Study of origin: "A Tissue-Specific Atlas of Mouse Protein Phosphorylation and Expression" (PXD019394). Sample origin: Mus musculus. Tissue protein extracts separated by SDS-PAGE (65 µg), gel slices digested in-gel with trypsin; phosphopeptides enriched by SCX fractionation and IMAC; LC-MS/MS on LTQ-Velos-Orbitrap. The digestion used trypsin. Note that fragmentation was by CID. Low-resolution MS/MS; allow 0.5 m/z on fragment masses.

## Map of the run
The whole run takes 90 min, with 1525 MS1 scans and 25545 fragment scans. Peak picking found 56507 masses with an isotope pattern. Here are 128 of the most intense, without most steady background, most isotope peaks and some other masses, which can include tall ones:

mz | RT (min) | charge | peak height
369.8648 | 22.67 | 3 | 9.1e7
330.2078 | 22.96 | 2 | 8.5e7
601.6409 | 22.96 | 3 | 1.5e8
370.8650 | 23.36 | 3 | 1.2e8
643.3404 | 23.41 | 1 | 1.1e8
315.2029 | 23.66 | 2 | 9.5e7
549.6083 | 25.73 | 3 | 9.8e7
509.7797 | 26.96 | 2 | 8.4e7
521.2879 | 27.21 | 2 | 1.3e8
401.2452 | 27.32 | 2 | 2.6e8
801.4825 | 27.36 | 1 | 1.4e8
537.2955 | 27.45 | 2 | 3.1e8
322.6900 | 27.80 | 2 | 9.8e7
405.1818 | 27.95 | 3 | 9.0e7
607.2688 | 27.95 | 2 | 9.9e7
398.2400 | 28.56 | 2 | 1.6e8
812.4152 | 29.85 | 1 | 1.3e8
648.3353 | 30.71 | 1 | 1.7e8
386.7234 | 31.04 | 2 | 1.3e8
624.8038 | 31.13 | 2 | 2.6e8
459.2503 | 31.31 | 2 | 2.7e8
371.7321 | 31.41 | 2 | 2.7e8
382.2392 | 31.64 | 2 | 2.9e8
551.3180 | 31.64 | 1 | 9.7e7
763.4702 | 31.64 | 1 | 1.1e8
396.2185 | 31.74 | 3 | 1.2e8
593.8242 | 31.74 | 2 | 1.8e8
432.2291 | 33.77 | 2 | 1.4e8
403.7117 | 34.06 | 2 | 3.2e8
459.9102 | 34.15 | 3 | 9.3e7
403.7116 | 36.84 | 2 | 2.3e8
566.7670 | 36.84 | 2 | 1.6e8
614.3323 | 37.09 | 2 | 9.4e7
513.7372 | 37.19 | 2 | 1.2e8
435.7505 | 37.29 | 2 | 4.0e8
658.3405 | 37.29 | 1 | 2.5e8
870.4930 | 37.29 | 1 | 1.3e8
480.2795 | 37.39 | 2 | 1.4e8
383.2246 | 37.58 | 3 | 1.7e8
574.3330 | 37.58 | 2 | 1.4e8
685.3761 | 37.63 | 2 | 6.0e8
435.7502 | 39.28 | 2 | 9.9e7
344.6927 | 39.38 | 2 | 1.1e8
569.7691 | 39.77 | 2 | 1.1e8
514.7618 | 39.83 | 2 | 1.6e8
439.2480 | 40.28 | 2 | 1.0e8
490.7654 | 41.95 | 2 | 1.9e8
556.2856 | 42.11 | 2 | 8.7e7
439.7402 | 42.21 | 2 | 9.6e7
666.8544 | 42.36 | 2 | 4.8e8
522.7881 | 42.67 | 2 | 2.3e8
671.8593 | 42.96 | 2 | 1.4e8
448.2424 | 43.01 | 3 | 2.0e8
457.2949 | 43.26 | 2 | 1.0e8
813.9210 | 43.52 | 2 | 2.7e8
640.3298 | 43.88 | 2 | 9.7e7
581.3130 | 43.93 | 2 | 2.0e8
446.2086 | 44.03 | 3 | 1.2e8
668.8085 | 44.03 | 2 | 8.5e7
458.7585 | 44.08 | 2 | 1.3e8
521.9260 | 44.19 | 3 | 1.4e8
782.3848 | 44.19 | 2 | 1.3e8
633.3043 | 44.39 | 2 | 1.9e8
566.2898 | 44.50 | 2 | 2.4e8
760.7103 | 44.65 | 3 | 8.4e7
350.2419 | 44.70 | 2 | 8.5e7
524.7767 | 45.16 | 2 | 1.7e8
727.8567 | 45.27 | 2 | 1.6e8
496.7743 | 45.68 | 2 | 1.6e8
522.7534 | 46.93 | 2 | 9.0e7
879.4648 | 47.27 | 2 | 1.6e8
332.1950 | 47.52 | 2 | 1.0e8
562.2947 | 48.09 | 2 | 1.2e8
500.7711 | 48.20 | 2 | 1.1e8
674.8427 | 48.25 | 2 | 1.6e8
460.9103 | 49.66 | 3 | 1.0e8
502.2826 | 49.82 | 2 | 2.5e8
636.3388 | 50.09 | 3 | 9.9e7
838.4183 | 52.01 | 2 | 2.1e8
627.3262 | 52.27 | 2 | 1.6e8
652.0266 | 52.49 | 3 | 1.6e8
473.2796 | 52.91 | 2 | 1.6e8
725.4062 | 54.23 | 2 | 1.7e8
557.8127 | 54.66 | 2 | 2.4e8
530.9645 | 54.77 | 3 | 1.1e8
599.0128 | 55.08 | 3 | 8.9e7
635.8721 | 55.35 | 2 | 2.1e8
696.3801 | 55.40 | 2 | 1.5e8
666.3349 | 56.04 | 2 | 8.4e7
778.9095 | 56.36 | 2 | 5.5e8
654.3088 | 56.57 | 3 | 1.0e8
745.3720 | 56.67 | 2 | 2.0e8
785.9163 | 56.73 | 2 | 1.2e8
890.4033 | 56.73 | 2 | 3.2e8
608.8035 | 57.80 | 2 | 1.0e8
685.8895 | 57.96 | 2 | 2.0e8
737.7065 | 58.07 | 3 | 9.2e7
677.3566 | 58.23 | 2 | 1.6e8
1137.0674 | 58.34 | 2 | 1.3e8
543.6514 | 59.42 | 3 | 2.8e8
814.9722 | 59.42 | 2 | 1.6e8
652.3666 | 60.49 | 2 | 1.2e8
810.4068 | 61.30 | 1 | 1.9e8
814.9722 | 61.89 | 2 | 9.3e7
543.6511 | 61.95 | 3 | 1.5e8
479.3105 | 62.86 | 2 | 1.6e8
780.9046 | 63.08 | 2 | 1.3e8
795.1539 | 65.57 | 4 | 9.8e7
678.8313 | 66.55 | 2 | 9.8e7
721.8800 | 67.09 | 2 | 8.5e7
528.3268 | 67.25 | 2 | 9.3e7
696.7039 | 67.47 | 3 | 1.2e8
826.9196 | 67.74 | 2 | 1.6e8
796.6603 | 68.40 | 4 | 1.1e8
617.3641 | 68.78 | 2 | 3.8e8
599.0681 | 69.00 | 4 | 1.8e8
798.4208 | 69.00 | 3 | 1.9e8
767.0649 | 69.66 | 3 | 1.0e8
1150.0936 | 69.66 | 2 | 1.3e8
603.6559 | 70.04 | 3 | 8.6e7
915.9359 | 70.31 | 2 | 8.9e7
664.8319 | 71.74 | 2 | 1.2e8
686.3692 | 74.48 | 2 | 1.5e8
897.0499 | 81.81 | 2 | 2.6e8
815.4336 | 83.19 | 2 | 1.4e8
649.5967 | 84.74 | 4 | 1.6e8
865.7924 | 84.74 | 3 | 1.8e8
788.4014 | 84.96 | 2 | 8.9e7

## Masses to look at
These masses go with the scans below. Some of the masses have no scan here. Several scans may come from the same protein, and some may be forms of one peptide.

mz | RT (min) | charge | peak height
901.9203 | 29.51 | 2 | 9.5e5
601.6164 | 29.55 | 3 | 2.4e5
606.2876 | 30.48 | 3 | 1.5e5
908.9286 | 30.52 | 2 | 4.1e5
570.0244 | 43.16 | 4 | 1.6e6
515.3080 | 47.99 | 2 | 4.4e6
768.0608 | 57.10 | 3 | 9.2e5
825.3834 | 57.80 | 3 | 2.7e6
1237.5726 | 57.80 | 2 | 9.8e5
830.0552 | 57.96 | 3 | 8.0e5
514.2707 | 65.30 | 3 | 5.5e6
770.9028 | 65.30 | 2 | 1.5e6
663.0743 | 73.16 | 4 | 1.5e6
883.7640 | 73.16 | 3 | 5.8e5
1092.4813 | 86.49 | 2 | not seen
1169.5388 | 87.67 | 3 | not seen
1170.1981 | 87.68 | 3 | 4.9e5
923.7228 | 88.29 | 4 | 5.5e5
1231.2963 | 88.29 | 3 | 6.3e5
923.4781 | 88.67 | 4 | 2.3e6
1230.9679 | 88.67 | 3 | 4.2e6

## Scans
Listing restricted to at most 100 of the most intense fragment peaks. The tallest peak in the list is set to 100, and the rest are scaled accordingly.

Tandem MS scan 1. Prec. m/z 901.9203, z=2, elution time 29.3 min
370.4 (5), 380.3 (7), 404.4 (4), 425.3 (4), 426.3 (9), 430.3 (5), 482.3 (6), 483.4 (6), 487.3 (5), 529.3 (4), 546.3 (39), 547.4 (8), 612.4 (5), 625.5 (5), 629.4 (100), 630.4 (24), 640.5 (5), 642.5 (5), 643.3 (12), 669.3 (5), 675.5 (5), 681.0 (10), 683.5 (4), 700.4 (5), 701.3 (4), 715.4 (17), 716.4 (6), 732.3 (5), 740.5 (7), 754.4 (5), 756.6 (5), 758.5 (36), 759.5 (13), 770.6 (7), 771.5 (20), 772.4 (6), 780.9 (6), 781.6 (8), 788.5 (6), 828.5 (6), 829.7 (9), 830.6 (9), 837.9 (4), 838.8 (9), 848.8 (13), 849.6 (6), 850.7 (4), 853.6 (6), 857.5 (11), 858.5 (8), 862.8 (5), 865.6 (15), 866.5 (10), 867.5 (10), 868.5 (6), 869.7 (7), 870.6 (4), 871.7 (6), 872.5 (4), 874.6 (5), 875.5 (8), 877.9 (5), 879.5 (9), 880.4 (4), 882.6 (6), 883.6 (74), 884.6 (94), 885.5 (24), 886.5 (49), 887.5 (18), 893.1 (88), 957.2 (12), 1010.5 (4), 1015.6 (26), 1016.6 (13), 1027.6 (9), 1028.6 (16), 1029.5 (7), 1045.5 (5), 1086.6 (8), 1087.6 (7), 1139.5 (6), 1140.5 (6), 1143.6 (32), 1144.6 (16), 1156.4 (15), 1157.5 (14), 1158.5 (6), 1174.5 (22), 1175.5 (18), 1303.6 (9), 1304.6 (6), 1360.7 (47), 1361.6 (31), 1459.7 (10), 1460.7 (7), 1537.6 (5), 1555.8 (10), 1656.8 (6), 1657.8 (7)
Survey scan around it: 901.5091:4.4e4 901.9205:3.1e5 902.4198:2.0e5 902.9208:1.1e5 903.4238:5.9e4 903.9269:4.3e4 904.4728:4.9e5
Best hit: QNTVGC[Carbamidomethyl]GAEGAEPQGVTK
Est. probability: 0.99
From: Fructosamine-3-kinase (Fn3k, Q9ER35)
Ions assigned: 404.4 [y4], 629.4 [y6], 758.5 [y7], 886.5 [y9], 1015.6 [y10], 1086.6 [y11], 1143.6 [y12], 1303.6 [y13], 1360.7 [y14], 681.0 [y14++], 1459.7 [y15], 780.9 [y16++], 788.5 [b8], 1045.5 [b11], 1174.5 [b12], 1555.8 [b16], 612.4 [y6-NH3], 740.5 [y7-H2O], 1657.8 [y17-NH3], 425.3 [b4-H2O], 426.3 [b4-NH3], 482.3 [b5-H2O], 643.3 [b6-NH3], 700.4 [b7-NH3], 771.5 [b8-NH3], 1156.4 [b12-H2O], 1537.6 [b16-H2O], 893.1 [prec-H2O++], 630.4 [y6 iso1], 759.5 [y7 iso1], 772.4 [b8-NH3 iso1], 887.5 [y9 iso1], 1016.6 [y10 iso1], 1087.6 [y11 iso1], 1144.6 [y12 iso1], 1175.5 [b12 iso1], 1304.6 [y13 iso1], 1361.6 [y14 iso1], 1460.7 [y15 iso1]

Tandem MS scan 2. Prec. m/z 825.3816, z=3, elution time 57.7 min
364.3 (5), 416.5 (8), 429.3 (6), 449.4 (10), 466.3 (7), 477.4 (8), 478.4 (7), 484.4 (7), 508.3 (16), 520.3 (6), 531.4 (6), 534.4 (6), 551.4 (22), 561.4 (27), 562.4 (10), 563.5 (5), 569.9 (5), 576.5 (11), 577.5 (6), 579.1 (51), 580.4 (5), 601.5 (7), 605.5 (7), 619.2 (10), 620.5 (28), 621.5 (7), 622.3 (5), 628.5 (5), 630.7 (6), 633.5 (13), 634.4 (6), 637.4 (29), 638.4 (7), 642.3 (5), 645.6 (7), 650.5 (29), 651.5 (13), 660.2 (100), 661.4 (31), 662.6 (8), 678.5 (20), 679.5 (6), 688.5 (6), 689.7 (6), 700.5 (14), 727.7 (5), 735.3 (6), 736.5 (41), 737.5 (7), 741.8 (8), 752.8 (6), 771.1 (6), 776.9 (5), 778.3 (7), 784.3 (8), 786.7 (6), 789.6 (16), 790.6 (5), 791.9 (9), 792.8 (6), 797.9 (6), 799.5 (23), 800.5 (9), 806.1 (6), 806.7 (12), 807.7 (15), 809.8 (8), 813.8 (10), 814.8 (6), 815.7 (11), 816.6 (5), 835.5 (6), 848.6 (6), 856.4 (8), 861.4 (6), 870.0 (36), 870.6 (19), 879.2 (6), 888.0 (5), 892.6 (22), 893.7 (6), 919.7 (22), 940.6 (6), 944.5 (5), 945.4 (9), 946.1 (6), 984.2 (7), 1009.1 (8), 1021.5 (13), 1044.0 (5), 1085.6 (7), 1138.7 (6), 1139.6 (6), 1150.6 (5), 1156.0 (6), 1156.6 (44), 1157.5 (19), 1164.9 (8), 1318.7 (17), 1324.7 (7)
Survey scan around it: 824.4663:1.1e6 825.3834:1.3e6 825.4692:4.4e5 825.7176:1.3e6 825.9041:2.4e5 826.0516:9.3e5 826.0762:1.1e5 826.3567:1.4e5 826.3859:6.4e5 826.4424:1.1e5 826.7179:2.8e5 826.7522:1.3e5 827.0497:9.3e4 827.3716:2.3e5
Best hit: C[Carbamidomethyl]PVMLVVGDNAPAEEGVVEC[Carbamidomethyl]NSK
Est. probability: 0.99
From: Protein NDRG4 (Ndrg4, Q8BTG7)
Ions assigned: 508.3 [y4], 637.4 [y5], 736.5 [y6], 835.5 [y7], 892.6 [y8], 1021.5 [y9], 1150.6 [y10], 1318.7 [y12], 660.2 [y12++], 809.8 [y15++], 888.0 [y17++], 601.5 [b5], 700.5 [b6], 799.5 [b7], 1085.6 [b10], 1156.6 [b11], 579.1 [b11++], 1324.7 [b13], 791.9 [b15++], 870.0 [b17++], 919.7 [b18++], 1138.7 [b11-H2O], 638.4 [y5 iso1], 737.5 [y6 iso1], 800.5 [b7 iso1], 893.7 [y8 iso1], 1157.5 [b11 iso1]

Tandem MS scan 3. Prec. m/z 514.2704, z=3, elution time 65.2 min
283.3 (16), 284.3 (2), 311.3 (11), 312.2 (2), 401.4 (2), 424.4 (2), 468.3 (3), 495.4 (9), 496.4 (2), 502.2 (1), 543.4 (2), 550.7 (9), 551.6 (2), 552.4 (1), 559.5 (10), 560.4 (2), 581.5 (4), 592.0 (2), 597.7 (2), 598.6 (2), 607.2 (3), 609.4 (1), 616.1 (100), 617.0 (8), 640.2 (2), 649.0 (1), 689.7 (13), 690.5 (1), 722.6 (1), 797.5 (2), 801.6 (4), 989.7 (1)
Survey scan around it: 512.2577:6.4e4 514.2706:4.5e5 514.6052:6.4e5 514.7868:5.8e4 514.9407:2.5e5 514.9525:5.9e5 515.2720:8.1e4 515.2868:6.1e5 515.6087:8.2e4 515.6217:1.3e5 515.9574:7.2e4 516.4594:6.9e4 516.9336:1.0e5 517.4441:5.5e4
Best hit: YFLQGMGYIAHLK
Est. probability: 0.99
From: Protein NDRG4 (Ndrg4, Q8BTG7)
Ions assigned: 468.3 [y4], 581.5 [y5], 801.6 [y7], 989.7 [y9], 495.4 [y9++], 559.5 [y10++], 616.1 [y11++], 689.7 [y12++], 311.3 [b2], 424.4 [b3], 609.4 [b5], 797.5 [b7], 283.3 [a2], 550.7 [y10-H2O++ or y10-NH3++]

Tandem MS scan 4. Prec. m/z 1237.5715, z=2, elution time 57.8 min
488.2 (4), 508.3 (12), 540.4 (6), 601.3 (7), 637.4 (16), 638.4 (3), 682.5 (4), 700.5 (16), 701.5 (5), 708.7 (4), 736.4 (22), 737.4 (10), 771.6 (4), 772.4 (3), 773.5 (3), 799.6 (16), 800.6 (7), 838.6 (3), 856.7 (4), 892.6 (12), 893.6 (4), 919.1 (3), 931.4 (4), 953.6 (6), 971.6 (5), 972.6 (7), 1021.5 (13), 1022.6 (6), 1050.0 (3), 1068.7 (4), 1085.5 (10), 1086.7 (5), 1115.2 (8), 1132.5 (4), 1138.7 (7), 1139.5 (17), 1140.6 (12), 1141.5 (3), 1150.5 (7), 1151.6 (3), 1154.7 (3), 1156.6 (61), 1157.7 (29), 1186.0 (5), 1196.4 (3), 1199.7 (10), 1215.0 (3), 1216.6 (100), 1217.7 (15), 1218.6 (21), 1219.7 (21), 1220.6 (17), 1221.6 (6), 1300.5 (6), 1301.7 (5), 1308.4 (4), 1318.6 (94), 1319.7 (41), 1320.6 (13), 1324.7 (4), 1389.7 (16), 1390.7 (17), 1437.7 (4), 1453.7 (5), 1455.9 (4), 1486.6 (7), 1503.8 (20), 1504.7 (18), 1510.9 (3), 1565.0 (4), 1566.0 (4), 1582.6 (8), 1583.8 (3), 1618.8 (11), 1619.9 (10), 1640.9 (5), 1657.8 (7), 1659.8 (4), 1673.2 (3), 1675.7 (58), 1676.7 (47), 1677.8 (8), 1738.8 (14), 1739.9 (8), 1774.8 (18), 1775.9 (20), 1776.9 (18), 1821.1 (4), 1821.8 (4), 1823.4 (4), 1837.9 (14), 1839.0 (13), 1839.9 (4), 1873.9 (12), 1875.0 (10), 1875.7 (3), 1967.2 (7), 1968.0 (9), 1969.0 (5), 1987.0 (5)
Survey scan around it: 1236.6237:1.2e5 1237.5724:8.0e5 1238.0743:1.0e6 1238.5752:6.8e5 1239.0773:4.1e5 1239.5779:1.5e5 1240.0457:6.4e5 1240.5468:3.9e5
The same neutral mass as scan 2, in a different charge state and at about the same time. Recurring here: that scan's b13, y4, y5, y6, y8, y9, y10 and y12.
Best hit: C[Carbamidomethyl]PVMLVVGDNAPAEEGVVEC[Carbamidomethyl]NSK
Est. probability: 0.99
From: Protein NDRG4 (Ndrg4, Q8BTG7)
Ions assigned: 508.3 [y4], 637.4 [y5], 736.4 [y6], 892.6 [y8], 1021.5 [y9], 1150.5 [y10], 1318.6 [y12], 1389.7 [y13], 1503.8 [y14], 1618.8 [y15], 1675.7 [y16], 1774.8 [y17], 1873.9 [y18], 1987.0 [y19], 488.2 [b4], 601.3 [b5], 700.5 [b6], 799.6 [b7], 971.6 [b9], 1085.5 [b10], 1156.6 [b11], 1324.7 [b13], 1453.7 [b14], 1738.8 [b17], 1837.9 [b18], 1132.5 [y10-H2O], 1300.5 [y12-H2O], 1486.6 [y14-NH3], 1657.8 [y16-H2O], 682.5 [b6-H2O], 953.6 [b9-H2O], 1068.7 [b10-NH3], 1138.7 [b11-H2O], 1139.5 [b11-NH3], 771.6 [a7], 638.4 [y5 iso1], 701.5 [b6 iso1], 737.4 [y6 iso1], 800.6 [b7 iso1], 893.6 [y8 iso1], 1022.6 [y9 iso1], 1086.7 [b10 iso1], 1140.6 [b11-NH3 iso1], 1151.6 [y10 iso1], 1157.7 [b11 iso1], 1319.7 [y12 iso1], 1390.7 [y13 iso1], 1504.7 [y14 iso1], 1619.9 [y15 iso1], 1676.7 [y16 iso1], 1739.9 [b17 iso1], 1775.9 [y17 iso1], 1839.0 [b18 iso1], 1875.0 [y18 iso1]

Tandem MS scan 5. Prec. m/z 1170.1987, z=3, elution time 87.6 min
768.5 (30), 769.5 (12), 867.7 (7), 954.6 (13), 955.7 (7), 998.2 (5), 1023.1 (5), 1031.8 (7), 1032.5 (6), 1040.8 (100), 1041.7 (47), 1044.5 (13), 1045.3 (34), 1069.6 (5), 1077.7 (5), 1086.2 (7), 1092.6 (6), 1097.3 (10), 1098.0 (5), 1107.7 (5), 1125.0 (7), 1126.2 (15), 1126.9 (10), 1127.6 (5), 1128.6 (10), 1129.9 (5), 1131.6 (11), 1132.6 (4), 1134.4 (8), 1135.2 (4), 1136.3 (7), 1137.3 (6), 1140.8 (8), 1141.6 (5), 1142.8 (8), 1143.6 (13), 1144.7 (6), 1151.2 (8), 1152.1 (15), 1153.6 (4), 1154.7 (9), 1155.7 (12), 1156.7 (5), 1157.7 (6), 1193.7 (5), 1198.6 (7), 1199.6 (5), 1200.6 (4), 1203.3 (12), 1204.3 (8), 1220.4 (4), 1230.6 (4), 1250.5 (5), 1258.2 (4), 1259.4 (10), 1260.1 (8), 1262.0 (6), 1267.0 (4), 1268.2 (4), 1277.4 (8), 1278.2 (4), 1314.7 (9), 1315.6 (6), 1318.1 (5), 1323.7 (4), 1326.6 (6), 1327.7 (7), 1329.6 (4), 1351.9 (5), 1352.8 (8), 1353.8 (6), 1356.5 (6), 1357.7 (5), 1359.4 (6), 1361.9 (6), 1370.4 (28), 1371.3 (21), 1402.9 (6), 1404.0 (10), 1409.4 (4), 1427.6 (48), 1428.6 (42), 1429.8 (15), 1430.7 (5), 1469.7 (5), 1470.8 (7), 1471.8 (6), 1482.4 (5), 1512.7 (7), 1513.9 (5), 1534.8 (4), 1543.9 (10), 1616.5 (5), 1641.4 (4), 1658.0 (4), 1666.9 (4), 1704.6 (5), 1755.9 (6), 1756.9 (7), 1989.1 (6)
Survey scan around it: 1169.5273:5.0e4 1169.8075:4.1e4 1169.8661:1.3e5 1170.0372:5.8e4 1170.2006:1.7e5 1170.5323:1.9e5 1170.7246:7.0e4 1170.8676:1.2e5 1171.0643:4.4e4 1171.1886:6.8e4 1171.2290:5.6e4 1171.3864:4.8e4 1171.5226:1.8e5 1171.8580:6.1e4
Best hit: FGFHTVTC[Carbamidomethyl]C[Carbamidomethyl]GFIPQVN[Deamidated]EWQEDWPTFFTR at M+1
Est. probability: 0.50
Alternative assignments: FGFHTVTC[Carbamidomethyl]C[Carbamidomethyl]GFIPQVNEWQEDWPTFFTR at M+2, 0.25; FGFHTVTC[Carbamidomethyl]C[Carbamidomethyl]GFIPQ[Deamidated]VNEWQEDWPTFFTR at M+1, 0.10
From: Fructosamine-3-kinase (Fn3k, Q9ER35)
Ions assigned (top candidate): 768.5 [y6], 954.6 [y7], 1069.6 [y8], 1198.6 [y9], 1326.6 [y10], 1512.7 [y11], 1040.8 [y16++], 1314.7 [b11], 1427.6 [b12], 1155.7 [b19++], 1469.7 [b24++], 769.5 [y6 iso1], 955.7 [y7 iso1], 1315.6 [b11 iso1], 1327.7 [y10 iso1], 1428.6 [b12 iso1], 1513.9 [y11 iso1]

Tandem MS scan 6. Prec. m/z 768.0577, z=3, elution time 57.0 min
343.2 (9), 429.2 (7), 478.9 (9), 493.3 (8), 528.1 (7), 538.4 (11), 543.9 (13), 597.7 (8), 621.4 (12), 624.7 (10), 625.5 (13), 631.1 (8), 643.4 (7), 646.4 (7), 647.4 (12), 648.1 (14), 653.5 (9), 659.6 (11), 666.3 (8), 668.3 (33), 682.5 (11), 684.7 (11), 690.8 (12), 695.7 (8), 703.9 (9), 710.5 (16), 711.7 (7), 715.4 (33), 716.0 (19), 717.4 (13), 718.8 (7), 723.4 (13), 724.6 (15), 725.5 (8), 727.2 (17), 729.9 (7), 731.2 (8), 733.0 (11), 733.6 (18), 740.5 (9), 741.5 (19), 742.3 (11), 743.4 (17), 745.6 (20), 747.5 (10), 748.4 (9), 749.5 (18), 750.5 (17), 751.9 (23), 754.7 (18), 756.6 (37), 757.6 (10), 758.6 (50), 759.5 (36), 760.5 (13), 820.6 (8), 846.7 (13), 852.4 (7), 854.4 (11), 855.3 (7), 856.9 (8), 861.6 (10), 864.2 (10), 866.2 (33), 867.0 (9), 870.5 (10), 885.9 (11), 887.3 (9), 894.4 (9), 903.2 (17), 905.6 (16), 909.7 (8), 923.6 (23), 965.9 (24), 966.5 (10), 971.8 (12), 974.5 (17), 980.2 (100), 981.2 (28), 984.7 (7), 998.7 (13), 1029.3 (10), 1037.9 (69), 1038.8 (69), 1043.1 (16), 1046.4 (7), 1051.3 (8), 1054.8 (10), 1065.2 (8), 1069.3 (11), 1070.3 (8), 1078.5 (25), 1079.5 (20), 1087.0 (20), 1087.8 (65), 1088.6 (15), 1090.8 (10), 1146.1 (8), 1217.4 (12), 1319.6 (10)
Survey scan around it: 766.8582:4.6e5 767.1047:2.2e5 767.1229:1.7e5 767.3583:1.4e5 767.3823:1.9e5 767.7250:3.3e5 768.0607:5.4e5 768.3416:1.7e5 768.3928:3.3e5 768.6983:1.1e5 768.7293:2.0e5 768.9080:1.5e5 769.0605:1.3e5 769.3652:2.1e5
Best hit: KVDGQQTIIAC[Carbamidomethyl]IESHQ[Deamidated]FQAK
Est. probability: 0.65
Alternative assignments: KVDGQQTIIAC[Carbamidomethyl]IESHQFQAK at M+1, 0.10
From: F-actin-capping protein subunit alpha-2 (Capza2, P47754), if the peptide is right
Ions assigned (top candidate): 493.3 [y4], 1088.6 [y9], 1319.6 [y11], 980.2 [y17++], 1037.9 [y18++], 1087.8 [y19++], 343.2 [b3], 870.5 [b8], 905.6 [b16++], 1043.1 [b18++], 852.4 [b8-H2O], 966.5 [b9-NH3], 1078.5 [b19++ or y19-H2O++]

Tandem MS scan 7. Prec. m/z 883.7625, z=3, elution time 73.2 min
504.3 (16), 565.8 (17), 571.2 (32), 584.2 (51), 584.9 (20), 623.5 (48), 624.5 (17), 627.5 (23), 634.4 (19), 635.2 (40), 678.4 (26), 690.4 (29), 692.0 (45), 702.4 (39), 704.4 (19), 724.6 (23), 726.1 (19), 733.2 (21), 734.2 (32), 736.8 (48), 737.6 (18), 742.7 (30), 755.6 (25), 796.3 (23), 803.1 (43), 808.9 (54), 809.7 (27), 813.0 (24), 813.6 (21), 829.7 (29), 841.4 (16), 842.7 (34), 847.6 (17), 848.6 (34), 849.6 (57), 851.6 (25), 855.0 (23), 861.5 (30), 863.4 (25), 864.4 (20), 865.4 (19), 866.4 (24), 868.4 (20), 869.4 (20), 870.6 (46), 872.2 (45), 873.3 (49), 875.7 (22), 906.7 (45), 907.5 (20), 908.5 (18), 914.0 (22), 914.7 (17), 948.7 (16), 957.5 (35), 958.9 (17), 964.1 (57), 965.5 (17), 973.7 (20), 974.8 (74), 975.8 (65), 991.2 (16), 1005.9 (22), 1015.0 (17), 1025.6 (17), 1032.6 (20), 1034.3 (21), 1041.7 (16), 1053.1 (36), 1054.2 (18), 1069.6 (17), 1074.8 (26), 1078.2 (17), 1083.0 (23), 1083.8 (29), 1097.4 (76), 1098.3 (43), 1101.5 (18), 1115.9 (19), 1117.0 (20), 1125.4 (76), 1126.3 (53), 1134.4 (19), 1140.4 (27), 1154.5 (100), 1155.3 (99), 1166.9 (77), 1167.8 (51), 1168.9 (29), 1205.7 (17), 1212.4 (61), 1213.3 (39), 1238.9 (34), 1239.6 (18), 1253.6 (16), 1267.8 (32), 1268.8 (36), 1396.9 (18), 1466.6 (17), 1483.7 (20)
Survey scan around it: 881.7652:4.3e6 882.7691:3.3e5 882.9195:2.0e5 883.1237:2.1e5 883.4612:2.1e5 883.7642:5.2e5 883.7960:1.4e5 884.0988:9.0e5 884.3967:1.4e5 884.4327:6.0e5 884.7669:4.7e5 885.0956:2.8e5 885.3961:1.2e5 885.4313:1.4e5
Best hit: PEC[Propionamide]WDGEHDIETPYGLLHVVIR
Est. probability: 0.85
From: Protein NDRG4 (Ndrg4, Q8BTG7)
Ions assigned: 623.5 [y5], 736.8 [y6], 849.6 [y7], 906.7 [y8], 1069.6 [y9], 1166.9 [y10], 584.2 [y10++], 1267.8 [y11], 634.4 [y11++], 1396.9 [y12], 755.6 [y13++], 974.8 [y17++], 1125.4 [y19++], 1212.4 [y20++], 702.4 [b5], 1140.4 [b9], 1253.6 [b10], 627.5 [b10++], 692.0 [b11++], 1483.7 [b12], 742.7 [b12++], 957.5 [b16++], 624.5 [y5 iso1], 737.6 [y6 iso1], 1167.8 [y10 iso1]

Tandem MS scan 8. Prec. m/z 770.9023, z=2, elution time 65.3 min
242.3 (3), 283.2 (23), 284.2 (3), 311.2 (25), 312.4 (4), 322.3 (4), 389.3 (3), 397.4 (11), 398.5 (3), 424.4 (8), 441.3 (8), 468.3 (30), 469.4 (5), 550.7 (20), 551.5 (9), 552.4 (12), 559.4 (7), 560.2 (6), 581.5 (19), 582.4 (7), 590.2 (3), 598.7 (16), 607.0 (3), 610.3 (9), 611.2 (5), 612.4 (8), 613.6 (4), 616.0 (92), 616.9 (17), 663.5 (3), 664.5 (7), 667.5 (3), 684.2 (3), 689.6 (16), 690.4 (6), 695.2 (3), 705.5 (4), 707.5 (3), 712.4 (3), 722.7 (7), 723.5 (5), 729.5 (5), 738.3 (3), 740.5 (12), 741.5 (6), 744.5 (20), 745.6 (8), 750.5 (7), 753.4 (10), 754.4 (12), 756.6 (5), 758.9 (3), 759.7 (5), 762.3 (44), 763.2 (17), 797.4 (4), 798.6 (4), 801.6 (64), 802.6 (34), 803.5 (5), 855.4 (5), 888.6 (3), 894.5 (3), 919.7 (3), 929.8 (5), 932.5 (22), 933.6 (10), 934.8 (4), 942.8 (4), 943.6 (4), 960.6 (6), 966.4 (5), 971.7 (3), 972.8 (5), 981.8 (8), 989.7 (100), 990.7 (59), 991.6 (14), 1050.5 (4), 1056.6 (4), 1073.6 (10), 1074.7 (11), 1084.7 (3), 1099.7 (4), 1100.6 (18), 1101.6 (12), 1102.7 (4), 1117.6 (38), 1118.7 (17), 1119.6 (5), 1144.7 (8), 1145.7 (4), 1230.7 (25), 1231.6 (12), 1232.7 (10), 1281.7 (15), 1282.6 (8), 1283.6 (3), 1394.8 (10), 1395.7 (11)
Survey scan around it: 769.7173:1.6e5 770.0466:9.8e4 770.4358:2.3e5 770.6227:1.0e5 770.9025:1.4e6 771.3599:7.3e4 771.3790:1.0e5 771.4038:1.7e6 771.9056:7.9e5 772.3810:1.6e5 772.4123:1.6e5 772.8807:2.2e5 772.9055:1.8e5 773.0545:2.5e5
Same neutral mass as scan 3, at another charge and at about the same time. The peaks in common include that scan's b7, y4, y5, y7, y9, y10++, y11++ and y12++.
Best hit: YFLQGMGYIAHLK
Est. probability: 0.99
From: Protein NDRG4 (Ndrg4, Q8BTG7)
Ions assigned: 397.4 [y3], 468.3 [y4], 581.5 [y5], 744.5 [y6], 801.6 [y7], 932.5 [y8], 989.7 [y9], 1117.6 [y10], 559.4 [y10++], 1230.7 [y11], 616.0 [y11++], 689.6 [y12++], 311.2 [b2], 424.4 [b3], 552.4 [b4], 740.5 [b6], 797.4 [b7], 1073.6 [b9], 1144.7 [b10], 1281.7 [b11], 1394.8 [b12], 242.3 [y2-H2O], 1100.6 [y10-NH3], 1056.6 [b9-NH3], 283.2 [a2], 712.4 [a6], 762.3 [prec-H2O++], 398.5 [y3 iso1], 469.4 [y4 iso1], 582.4 [y5 iso1], 741.5 [b6 iso1], 745.6 [y6 iso1], 802.6 [y7 iso1], 933.6 [y8 iso1], 990.7 [y9 iso1], 1101.6 [y10-NH3 iso1], 1118.7 [y10 iso1], 1145.7 [b10 iso1], 1231.6 [y11 iso1], 1282.6 [b11 iso1], 1395.7 [b12 iso1]

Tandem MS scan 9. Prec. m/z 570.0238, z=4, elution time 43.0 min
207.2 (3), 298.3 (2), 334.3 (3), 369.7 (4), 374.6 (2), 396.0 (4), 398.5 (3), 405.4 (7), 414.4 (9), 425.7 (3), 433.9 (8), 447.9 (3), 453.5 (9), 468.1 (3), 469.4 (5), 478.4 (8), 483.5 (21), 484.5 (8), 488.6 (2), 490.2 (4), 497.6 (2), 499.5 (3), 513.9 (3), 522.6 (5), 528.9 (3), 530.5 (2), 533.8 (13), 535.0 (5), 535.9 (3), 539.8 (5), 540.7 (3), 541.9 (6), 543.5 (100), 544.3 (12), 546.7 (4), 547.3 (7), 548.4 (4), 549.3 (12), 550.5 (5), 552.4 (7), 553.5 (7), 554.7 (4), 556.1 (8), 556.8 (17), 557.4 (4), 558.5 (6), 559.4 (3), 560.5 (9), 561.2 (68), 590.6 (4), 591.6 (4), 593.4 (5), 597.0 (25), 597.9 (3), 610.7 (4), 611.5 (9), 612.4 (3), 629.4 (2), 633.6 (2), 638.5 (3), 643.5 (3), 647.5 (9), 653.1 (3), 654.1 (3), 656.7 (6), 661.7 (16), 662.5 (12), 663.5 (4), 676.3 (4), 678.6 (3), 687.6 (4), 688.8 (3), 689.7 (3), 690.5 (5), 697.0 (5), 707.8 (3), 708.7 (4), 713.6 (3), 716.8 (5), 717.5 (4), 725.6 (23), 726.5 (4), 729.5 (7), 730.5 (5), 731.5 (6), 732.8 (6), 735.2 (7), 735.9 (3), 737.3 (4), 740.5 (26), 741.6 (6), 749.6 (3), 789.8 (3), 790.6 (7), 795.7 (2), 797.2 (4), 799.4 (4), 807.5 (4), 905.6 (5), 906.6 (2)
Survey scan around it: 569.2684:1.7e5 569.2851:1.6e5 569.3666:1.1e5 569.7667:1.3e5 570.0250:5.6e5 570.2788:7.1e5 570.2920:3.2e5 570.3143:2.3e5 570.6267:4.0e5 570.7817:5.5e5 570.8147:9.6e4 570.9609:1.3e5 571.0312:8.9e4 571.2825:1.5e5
Best hit: MHDLNTDQENLVGTHDAPIR at M+1
Est. probability: 0.75
Alternative assignments: MHDLNTDQEN[Deamidated]LVGTHDAPIR, 0.10
From: Mitotic checkpoint protein BUB3 (Bub3, Q9WVA3), if the peptide is right
Ions assigned (top candidate): 483.5 [y9++], 597.0 [y11++], 661.7 [y12++], 556.1 [y15+++], 414.4 [b7++], 647.5 [b11-H2O++], 725.6 [y13++ or b13-H2O++]

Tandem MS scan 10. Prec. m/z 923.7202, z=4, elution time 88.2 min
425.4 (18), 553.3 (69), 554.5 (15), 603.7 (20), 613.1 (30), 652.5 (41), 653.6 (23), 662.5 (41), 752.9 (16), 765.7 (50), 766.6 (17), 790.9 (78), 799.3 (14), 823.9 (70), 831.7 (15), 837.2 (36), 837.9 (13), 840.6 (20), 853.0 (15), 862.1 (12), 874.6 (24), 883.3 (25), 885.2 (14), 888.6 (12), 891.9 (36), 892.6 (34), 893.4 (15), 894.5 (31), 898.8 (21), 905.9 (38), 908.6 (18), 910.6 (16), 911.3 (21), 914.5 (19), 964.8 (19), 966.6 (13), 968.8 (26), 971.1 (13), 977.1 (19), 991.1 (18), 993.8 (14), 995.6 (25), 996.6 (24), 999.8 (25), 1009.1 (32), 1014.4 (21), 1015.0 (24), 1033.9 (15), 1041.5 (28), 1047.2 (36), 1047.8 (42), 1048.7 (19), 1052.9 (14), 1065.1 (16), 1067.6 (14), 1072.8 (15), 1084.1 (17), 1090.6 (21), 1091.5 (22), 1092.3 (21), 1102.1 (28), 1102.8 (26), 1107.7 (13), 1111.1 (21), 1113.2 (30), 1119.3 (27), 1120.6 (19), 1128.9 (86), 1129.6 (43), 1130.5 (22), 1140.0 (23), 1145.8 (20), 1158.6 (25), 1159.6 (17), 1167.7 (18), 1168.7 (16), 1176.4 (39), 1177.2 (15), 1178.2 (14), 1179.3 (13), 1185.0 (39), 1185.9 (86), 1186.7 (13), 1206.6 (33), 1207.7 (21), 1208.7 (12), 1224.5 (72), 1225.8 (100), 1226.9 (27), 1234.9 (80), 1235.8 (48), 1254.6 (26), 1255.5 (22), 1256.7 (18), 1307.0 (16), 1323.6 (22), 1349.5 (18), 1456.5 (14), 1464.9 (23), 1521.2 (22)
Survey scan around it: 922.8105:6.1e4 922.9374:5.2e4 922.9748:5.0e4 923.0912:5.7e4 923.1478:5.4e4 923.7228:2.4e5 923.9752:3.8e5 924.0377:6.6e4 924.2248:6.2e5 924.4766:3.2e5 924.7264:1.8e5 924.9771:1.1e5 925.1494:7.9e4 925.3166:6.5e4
Best hit: LSGLTSTLPDTVLSHLFSQEELVNN[Deamidated]TELVQSYR
Est. probability: 0.45
Alternative assignments: LSGLTSTLPDTVLSHLFSQEELVN[Deamidated]NTELVQSYR, 0.45
From: Protein NDRG4 (Ndrg4, Q8BTG7)
Ions assigned (top candidate): 425.4 [y3], 553.3 [y4], 652.5 [y5], 765.7 [y6], 894.5 [y7], 995.6 [y8], 1224.5 [y10], 613.1 [y10++], 1323.6 [y11], 662.5 [y11++], 1254.6 [y21++], 891.9 [b17++], 999.8 [b19++], 1128.9 [b21++], 1185.0 [b22++], 1234.9 [b23++], 1349.5 [b25++], 1521.2 [b28++], 1167.7 [b12-H2O], 1176.4 [b22-H2O++], 653.6 [y5 iso1], 766.6 [y6 iso1], 1168.7 [b12-H2O iso1]

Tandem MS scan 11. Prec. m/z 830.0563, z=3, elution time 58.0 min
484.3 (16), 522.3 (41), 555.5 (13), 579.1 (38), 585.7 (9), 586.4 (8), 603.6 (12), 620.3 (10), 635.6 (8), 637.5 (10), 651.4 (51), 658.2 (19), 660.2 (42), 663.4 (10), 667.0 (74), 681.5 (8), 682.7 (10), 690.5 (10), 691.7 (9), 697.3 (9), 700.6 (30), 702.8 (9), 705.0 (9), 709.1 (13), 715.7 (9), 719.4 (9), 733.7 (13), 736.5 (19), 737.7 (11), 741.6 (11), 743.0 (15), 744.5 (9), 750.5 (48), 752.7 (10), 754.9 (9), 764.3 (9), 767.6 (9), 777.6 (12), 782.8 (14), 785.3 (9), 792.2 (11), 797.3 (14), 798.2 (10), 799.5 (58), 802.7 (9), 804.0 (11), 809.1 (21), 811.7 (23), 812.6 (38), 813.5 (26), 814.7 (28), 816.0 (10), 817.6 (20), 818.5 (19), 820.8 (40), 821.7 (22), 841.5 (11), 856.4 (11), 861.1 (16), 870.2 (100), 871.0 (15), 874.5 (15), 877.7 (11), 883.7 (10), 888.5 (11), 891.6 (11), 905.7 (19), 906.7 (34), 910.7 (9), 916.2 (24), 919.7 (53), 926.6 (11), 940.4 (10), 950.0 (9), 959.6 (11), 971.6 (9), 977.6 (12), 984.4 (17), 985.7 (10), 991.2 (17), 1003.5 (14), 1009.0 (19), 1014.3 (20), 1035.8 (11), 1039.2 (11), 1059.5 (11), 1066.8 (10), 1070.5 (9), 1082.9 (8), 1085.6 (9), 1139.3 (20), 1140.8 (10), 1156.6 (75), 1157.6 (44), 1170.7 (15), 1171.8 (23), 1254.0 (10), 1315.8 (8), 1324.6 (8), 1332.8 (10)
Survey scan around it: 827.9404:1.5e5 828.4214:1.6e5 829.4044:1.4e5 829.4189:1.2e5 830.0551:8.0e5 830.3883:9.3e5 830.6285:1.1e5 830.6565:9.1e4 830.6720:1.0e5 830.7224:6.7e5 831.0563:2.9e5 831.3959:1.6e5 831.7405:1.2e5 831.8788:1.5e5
Compared with scan 4, this peptide measures about 14.02 Da heavier. The peaks in common include scan 4's b7, b9, b10 and b11. Moved by the same mass: scan 4's y4 to 522.3, y5 to 651.4, y6 to 750.5, y8 to 906.7.
Best hit: C[Carbamidomethyl]PVMLVVGDNAPAEEGVVEC[Propionamide]NSK
Est. probability: 0.70
From: Protein NDRG4 (Ndrg4, Q8BTG7), if the peptide is right
Ions assigned: 522.3 [y4], 651.4 [y5], 750.5 [y6], 906.7 [y8], 667.0 [y12++], 1066.8 [y20++], 799.5 [b7], 856.4 [b8], 971.6 [b9], 1085.6 [b10], 1156.6 [b11], 579.1 [b11++], 820.8 [b16++], 870.2 [b17++], 919.7 [b18++], 1171.8 [b22++], 1157.6 [b11 iso1]

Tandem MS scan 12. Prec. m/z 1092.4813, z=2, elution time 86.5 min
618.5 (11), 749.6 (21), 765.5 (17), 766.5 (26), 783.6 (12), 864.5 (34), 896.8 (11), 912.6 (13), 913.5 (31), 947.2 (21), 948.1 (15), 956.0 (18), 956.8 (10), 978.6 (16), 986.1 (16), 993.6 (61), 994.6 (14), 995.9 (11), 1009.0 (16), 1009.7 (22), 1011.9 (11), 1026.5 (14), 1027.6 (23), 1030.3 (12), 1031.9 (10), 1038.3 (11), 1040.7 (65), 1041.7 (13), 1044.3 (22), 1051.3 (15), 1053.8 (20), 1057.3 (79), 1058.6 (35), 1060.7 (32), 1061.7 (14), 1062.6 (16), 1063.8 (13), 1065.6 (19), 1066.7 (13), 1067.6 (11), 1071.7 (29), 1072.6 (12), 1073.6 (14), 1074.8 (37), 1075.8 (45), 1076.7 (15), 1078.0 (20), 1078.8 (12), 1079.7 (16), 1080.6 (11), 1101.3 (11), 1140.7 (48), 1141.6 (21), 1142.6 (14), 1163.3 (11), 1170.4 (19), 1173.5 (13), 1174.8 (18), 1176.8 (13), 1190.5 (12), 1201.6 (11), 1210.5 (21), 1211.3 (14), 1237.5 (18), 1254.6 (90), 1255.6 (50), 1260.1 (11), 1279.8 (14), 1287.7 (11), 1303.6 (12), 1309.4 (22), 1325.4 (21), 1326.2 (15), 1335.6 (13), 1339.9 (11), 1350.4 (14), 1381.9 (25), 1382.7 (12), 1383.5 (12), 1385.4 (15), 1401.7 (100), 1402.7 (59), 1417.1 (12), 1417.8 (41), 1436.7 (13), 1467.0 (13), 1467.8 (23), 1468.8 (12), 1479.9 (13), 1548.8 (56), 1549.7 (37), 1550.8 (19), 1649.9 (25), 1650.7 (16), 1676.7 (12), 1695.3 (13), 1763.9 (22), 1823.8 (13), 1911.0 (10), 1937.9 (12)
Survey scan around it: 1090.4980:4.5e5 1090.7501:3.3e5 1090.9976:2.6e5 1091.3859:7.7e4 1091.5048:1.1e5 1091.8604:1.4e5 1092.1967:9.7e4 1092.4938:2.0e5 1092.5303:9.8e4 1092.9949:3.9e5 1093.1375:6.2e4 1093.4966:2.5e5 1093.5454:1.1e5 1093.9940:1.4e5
Best hit: LC[Carbamidomethyl]FNTFFNFEDMQEITK
Est. probability: 0.90
From: Protein NDRG4 (Ndrg4, Q8BTG7)
Ions assigned: 618.5 [y5], 864.5 [y7], 993.6 [y8], 1140.7 [y9], 1254.6 [y10], 1401.7 [y11], 1548.8 [y12], 1649.9 [y13], 1763.9 [y14], 1911.0 [y15], 956.0 [y15++], 1823.8 [b14], 765.5 [b6-H2O], 913.5 [b7-NH3], 1026.5 [b8-H2O], 1173.5 [b9-H2O], 1303.6 [b10-NH3], 1676.7 [b13-H2O], 994.6 [y8 iso1], 1141.6 [y9 iso1], 1255.6 [y10 iso1], 1402.7 [y11 iso1], 1549.7 [y12 iso1], 1650.7 [y13 iso1]

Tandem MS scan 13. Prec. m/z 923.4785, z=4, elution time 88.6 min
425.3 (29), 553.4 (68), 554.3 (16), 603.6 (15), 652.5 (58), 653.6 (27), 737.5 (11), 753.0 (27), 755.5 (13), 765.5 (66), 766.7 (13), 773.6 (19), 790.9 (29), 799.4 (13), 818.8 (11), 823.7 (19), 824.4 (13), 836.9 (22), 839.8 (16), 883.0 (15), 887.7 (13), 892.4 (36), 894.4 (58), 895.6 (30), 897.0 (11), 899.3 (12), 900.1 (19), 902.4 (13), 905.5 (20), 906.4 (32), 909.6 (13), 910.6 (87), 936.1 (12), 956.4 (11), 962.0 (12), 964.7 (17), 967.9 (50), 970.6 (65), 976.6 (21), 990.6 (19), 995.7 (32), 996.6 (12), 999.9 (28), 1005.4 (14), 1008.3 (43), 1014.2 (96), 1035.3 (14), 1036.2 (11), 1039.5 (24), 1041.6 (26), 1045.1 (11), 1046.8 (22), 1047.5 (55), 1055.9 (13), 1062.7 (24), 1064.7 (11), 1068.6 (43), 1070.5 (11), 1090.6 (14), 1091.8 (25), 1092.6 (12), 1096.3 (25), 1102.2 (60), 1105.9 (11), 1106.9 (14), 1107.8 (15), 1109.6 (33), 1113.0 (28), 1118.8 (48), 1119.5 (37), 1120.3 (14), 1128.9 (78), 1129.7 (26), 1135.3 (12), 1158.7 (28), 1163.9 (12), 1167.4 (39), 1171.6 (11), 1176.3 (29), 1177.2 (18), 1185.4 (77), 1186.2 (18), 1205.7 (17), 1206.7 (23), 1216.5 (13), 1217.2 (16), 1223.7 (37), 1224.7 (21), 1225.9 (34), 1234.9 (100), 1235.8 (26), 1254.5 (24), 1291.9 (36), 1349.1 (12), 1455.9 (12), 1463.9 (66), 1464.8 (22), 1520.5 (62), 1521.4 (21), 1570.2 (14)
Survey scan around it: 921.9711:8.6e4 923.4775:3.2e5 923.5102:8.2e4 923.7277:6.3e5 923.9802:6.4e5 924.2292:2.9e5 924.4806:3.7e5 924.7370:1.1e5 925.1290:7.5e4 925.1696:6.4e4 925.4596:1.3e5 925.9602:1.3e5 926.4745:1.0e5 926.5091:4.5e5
Best hit: LSGLTSTLPDTVLSHLFSQEELVNNTELVQSYR
Est. probability: 0.99
From: Protein NDRG4 (Ndrg4, Q8BTG7)
Ions assigned: 425.3 [y3], 553.4 [y4], 652.5 [y5], 765.5 [y6], 894.4 [y7], 995.7 [y8], 1109.6 [y9], 1223.7 [y10], 773.6 [b8], 818.8 [b16++], 892.4 [b17++], 999.9 [b19++], 1128.9 [b21++], 1185.4 [b22++], 1234.9 [b23++], 1291.9 [b24++], 1349.1 [b25++], 1463.9 [b27++], 1520.5 [b28++], 1570.2 [b29++], 1205.7 [y10-H2O], 1206.7 [y10-NH3], 755.5 [b8-H2O], 1225.9 [b23-H2O++], 554.3 [y4 iso1], 653.6 [y5 iso1], 766.7 [y6 iso1], 996.6 [y8 iso1], 1224.7 [y10 iso1]

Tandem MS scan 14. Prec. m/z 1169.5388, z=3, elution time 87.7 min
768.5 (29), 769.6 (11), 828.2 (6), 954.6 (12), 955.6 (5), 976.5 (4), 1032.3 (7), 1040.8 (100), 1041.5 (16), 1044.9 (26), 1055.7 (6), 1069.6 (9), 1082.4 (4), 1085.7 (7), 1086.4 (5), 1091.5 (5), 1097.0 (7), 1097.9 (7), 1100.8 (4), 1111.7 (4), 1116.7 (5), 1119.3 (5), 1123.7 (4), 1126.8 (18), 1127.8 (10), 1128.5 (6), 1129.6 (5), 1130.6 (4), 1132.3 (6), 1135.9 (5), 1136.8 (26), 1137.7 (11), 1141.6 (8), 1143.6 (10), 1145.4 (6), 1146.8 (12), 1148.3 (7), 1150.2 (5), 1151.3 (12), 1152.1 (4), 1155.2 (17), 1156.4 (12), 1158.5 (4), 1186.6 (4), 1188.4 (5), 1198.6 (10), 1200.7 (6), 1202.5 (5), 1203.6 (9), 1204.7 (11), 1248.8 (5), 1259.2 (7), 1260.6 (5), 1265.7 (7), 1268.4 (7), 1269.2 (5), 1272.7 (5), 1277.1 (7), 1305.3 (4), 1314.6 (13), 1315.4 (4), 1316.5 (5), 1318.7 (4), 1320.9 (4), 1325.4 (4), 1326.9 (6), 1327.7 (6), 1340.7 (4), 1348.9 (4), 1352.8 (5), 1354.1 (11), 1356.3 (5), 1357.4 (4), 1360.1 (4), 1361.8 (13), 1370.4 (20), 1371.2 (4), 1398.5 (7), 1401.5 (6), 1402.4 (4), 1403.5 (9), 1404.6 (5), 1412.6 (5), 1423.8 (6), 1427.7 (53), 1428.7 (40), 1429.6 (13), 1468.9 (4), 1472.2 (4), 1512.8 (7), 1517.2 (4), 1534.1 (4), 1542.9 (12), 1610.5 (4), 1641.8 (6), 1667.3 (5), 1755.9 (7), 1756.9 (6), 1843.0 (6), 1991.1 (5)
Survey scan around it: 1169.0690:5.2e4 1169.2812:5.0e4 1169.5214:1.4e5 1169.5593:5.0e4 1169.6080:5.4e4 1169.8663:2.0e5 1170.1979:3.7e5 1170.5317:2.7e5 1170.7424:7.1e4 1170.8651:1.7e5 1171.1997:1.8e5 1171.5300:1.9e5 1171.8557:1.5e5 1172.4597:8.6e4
Best hit: FGFHTVTC[Carbamidomethyl]C[Carbamidomethyl]GFIPQVNEWQEDWPTFFTR
Est. probability: 0.90
From: Fructosamine-3-kinase (Fn3k, Q9ER35)
Ions assigned: 768.5 [y6], 954.6 [y7], 1069.6 [y8], 1198.6 [y9], 1512.8 [y11], 1641.8 [y12], 1755.9 [y13], 1040.8 [y16++], 1314.6 [b11], 1427.7 [b12], 1155.2 [b19++], 1277.1 [b21++], 1370.4 [b22++], 1542.9 [b25++], 769.6 [y6 iso1], 955.6 [y7 iso1], 1315.4 [b11 iso1], 1428.7 [b12 iso1], 1756.9 [y13 iso1]

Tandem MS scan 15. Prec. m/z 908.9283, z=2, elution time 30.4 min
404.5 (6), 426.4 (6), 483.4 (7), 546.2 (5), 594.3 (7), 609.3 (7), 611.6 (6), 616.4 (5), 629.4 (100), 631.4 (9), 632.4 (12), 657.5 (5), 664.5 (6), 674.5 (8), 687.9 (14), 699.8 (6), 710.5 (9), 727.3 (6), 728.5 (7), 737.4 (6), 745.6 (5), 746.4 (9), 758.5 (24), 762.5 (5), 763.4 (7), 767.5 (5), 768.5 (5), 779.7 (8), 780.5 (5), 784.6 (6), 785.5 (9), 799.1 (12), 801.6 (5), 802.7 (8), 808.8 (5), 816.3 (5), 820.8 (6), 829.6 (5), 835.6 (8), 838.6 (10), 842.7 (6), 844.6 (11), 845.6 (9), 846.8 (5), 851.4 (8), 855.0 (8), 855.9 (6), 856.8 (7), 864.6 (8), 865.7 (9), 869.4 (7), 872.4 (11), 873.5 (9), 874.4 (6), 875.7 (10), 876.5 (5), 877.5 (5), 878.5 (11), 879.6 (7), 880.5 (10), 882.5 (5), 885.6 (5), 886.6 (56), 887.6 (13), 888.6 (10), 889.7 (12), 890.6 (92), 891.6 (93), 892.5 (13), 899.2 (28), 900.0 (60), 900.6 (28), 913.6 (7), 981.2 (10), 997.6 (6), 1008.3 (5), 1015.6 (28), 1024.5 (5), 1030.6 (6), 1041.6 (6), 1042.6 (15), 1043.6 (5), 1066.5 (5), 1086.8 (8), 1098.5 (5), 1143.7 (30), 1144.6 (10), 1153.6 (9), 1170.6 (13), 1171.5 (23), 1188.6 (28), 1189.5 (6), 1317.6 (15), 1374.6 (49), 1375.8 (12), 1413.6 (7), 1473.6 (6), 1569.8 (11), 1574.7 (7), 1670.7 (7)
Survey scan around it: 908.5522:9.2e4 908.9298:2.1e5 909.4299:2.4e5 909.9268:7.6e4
Against scan 1, the neutral mass is about 14.02 Da heavier. Recurring here: scan 1's y6, y7, y9, y10, y11 and y12. Shifted by that mass, divided by the ion's charge: scan 1's b12 to 1188.6, b16 to 1569.8, y13 to 1317.6, y14 to 1374.6, y14++ to 687.9.
Best hit: QNTVGC[Propionamide]GAEGAEPQGVTK
Est. probability: 0.90
From: Fructosamine-3-kinase (Fn3k, Q9ER35)
Ions assigned: 629.4 [y6], 758.5 [y7], 829.6 [y8], 886.6 [y9], 1015.6 [y10], 1086.8 [y11], 1143.7 [y12], 1317.6 [y13], 1374.6 [y14], 687.9 [y14++], 1473.6 [y15], 737.4 [y15++], 1574.7 [y16], 674.5 [b6], 1188.6 [b12], 1413.6 [b14], 1569.8 [b16], 997.6 [y10-H2O], 426.4 [b4-NH3], 483.4 [b5-NH3], 657.5 [b6-NH3], 785.5 [b8-NH3], 1041.6 [b11-H2O], 1042.6 [b11-NH3], 1170.6 [b12-H2O], 1171.5 [b12-NH3], 900.0 [prec-H2O++], 887.6 [y9 iso1], 1043.6 [b11-NH3 iso1], 1144.6 [y12 iso1], 1189.5 [b12 iso1], 1375.8 [y14 iso1]

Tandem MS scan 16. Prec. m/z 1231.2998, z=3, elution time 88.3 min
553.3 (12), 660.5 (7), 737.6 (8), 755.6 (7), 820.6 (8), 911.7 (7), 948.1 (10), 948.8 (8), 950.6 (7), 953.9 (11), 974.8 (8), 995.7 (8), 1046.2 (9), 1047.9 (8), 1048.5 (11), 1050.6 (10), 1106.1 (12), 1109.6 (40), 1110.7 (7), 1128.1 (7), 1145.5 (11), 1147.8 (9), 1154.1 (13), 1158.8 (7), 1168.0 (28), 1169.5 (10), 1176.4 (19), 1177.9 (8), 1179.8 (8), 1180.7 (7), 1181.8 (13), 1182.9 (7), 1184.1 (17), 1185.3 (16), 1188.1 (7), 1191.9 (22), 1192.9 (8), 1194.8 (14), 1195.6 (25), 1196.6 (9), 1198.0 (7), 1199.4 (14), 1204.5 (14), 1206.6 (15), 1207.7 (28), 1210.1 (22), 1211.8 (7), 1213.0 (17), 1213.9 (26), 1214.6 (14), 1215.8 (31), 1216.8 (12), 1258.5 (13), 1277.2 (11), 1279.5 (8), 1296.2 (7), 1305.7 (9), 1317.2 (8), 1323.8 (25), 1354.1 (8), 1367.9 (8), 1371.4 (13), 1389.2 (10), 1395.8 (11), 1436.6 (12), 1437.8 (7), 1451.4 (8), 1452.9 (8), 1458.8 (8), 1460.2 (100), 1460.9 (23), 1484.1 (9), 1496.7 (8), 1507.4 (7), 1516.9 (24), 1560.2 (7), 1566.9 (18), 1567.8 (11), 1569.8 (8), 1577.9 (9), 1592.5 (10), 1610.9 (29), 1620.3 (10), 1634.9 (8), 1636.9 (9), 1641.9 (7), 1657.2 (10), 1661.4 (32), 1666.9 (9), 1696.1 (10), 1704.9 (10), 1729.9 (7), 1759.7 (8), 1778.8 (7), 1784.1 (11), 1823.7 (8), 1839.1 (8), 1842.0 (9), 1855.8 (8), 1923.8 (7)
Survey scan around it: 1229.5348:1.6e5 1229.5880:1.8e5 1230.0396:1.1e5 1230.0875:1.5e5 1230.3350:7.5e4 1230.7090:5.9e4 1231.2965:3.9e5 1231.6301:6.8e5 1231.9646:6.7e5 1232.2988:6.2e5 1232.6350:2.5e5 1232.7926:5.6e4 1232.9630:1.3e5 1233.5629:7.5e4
Relative to scan 13, the neutral mass is about 0.99 Da heavier. The peaks in common include that scan's y4, y8 and y9.
Best hit: LSGLTSTLPDTVLSHLFSQEELVN[Deamidated]NTELVQSYR
Est. probability: 0.65
Alternative assignments: LSGLTSTLPDTVLSHLFSQEELVNN[Deamidated]TELVQSYR, 0.30
From: Protein NDRG4 (Ndrg4, Q8BTG7)
Ions assigned (top candidate): 553.3 [y4], 995.7 [y8], 1109.6 [y9], 1323.8 [y11], 1436.6 [y12], 1154.1 [y19++], 1198.0 [y20++], 1354.1 [y23++], 1460.2 [y25++], 1516.9 [y26++], 1610.9 [y28++], 1661.4 [y29++], 660.5 [b7], 1759.7 [b32++], 1206.6 [y10-H2O], 1207.7 [y10-NH3], 1305.7 [y11-H2O], 755.6 [b8-H2O], 1367.9 [b14-H2O], 1176.4 [b22-H2O++], 1110.7 [y9 iso1]

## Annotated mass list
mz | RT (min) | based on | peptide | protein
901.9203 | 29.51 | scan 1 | QNTVGC[Carbamidomethyl]GAEGAEPQGVTK | Fn3k
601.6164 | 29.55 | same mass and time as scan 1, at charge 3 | QNTVGC[Carbamidomethyl]GAEGAEPQGVTK | Fn3k
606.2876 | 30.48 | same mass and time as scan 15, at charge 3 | QNTVGC[Propionamide]GAEGAEPQGVTK | Fn3k
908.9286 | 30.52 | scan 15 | QNTVGC[Propionamide]GAEGAEPQGVTK | Fn3k
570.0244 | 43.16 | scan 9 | MHDLNTDQENLVGTHDAPIR at M+1 (uncertain) | Bub3, if the peptide is right
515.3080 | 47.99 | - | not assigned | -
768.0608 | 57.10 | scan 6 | KVDGQQTIIAC[Carbamidomethyl]IESHQ[Deamidated]FQAK (uncertain) | Capza2, if the peptide is right
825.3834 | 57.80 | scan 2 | C[Carbamidomethyl]PVMLVVGDNAPAEEGVVEC[Carbamidomethyl]NSK | Ndrg4
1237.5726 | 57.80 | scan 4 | C[Carbamidomethyl]PVMLVVGDNAPAEEGVVEC[Carbamidomethyl]NSK | Ndrg4
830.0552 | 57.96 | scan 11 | C[Carbamidomethyl]PVMLVVGDNAPAEEGVVEC[Propionamide]NSK (uncertain) | Ndrg4, if the peptide is right
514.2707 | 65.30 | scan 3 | YFLQGMGYIAHLK | Ndrg4
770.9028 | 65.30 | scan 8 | YFLQGMGYIAHLK | Ndrg4
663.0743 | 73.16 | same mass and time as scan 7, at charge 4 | PEC[Propionamide]WDGEHDIETPYGLLHVVIR | Ndrg4
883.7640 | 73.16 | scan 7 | PEC[Propionamide]WDGEHDIETPYGLLHVVIR | Ndrg4
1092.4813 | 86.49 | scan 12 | LC[Carbamidomethyl]FNTFFNFEDMQEITK | Ndrg4
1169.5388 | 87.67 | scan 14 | FGFHTVTC[Carbamidomethyl]C[Carbamidomethyl]GFIPQVNEWQEDWPTFFTR | Fn3k
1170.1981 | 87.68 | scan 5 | FGFHTVTC[Carbamidomethyl]C[Carbamidomethyl]GFIPQVN[Deamidated]EWQEDWPTFFTR at M+1 (uncertain) | Fn3k
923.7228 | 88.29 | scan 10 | LSGLTSTLPDTVLSHLFSQEELVNN[Deamidated]TELVQSYR (site uncertain) | Ndrg4
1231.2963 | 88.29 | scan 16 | LSGLTSTLPDTVLSHLFSQEELVN[Deamidated]NTELVQSYR (site uncertain) | Ndrg4
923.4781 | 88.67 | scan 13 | LSGLTSTLPDTVLSHLFSQEELVNNTELVQSYR | Ndrg4
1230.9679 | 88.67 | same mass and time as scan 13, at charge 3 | LSGLTSTLPDTVLSHLFSQEELVNNTELVQSYR | Ndrg4

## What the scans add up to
- Scans 1, 5, 14 and 15: 2 peptides of Fructosamine-3-kinase (Fn3k, Q9ER35). These scans cover residues 125-170 of its 309 residues.
- Scans 2, 3, 4, 7, 8, 10, 12, 13 and 16: 5 peptides of Protein NDRG4 (Ndrg4, Q8BTG7). These scans cover residues 2-23, 45-61, 154-186, 227-249 and 281-293 of its 352 residues. Scan 11 may belong here too.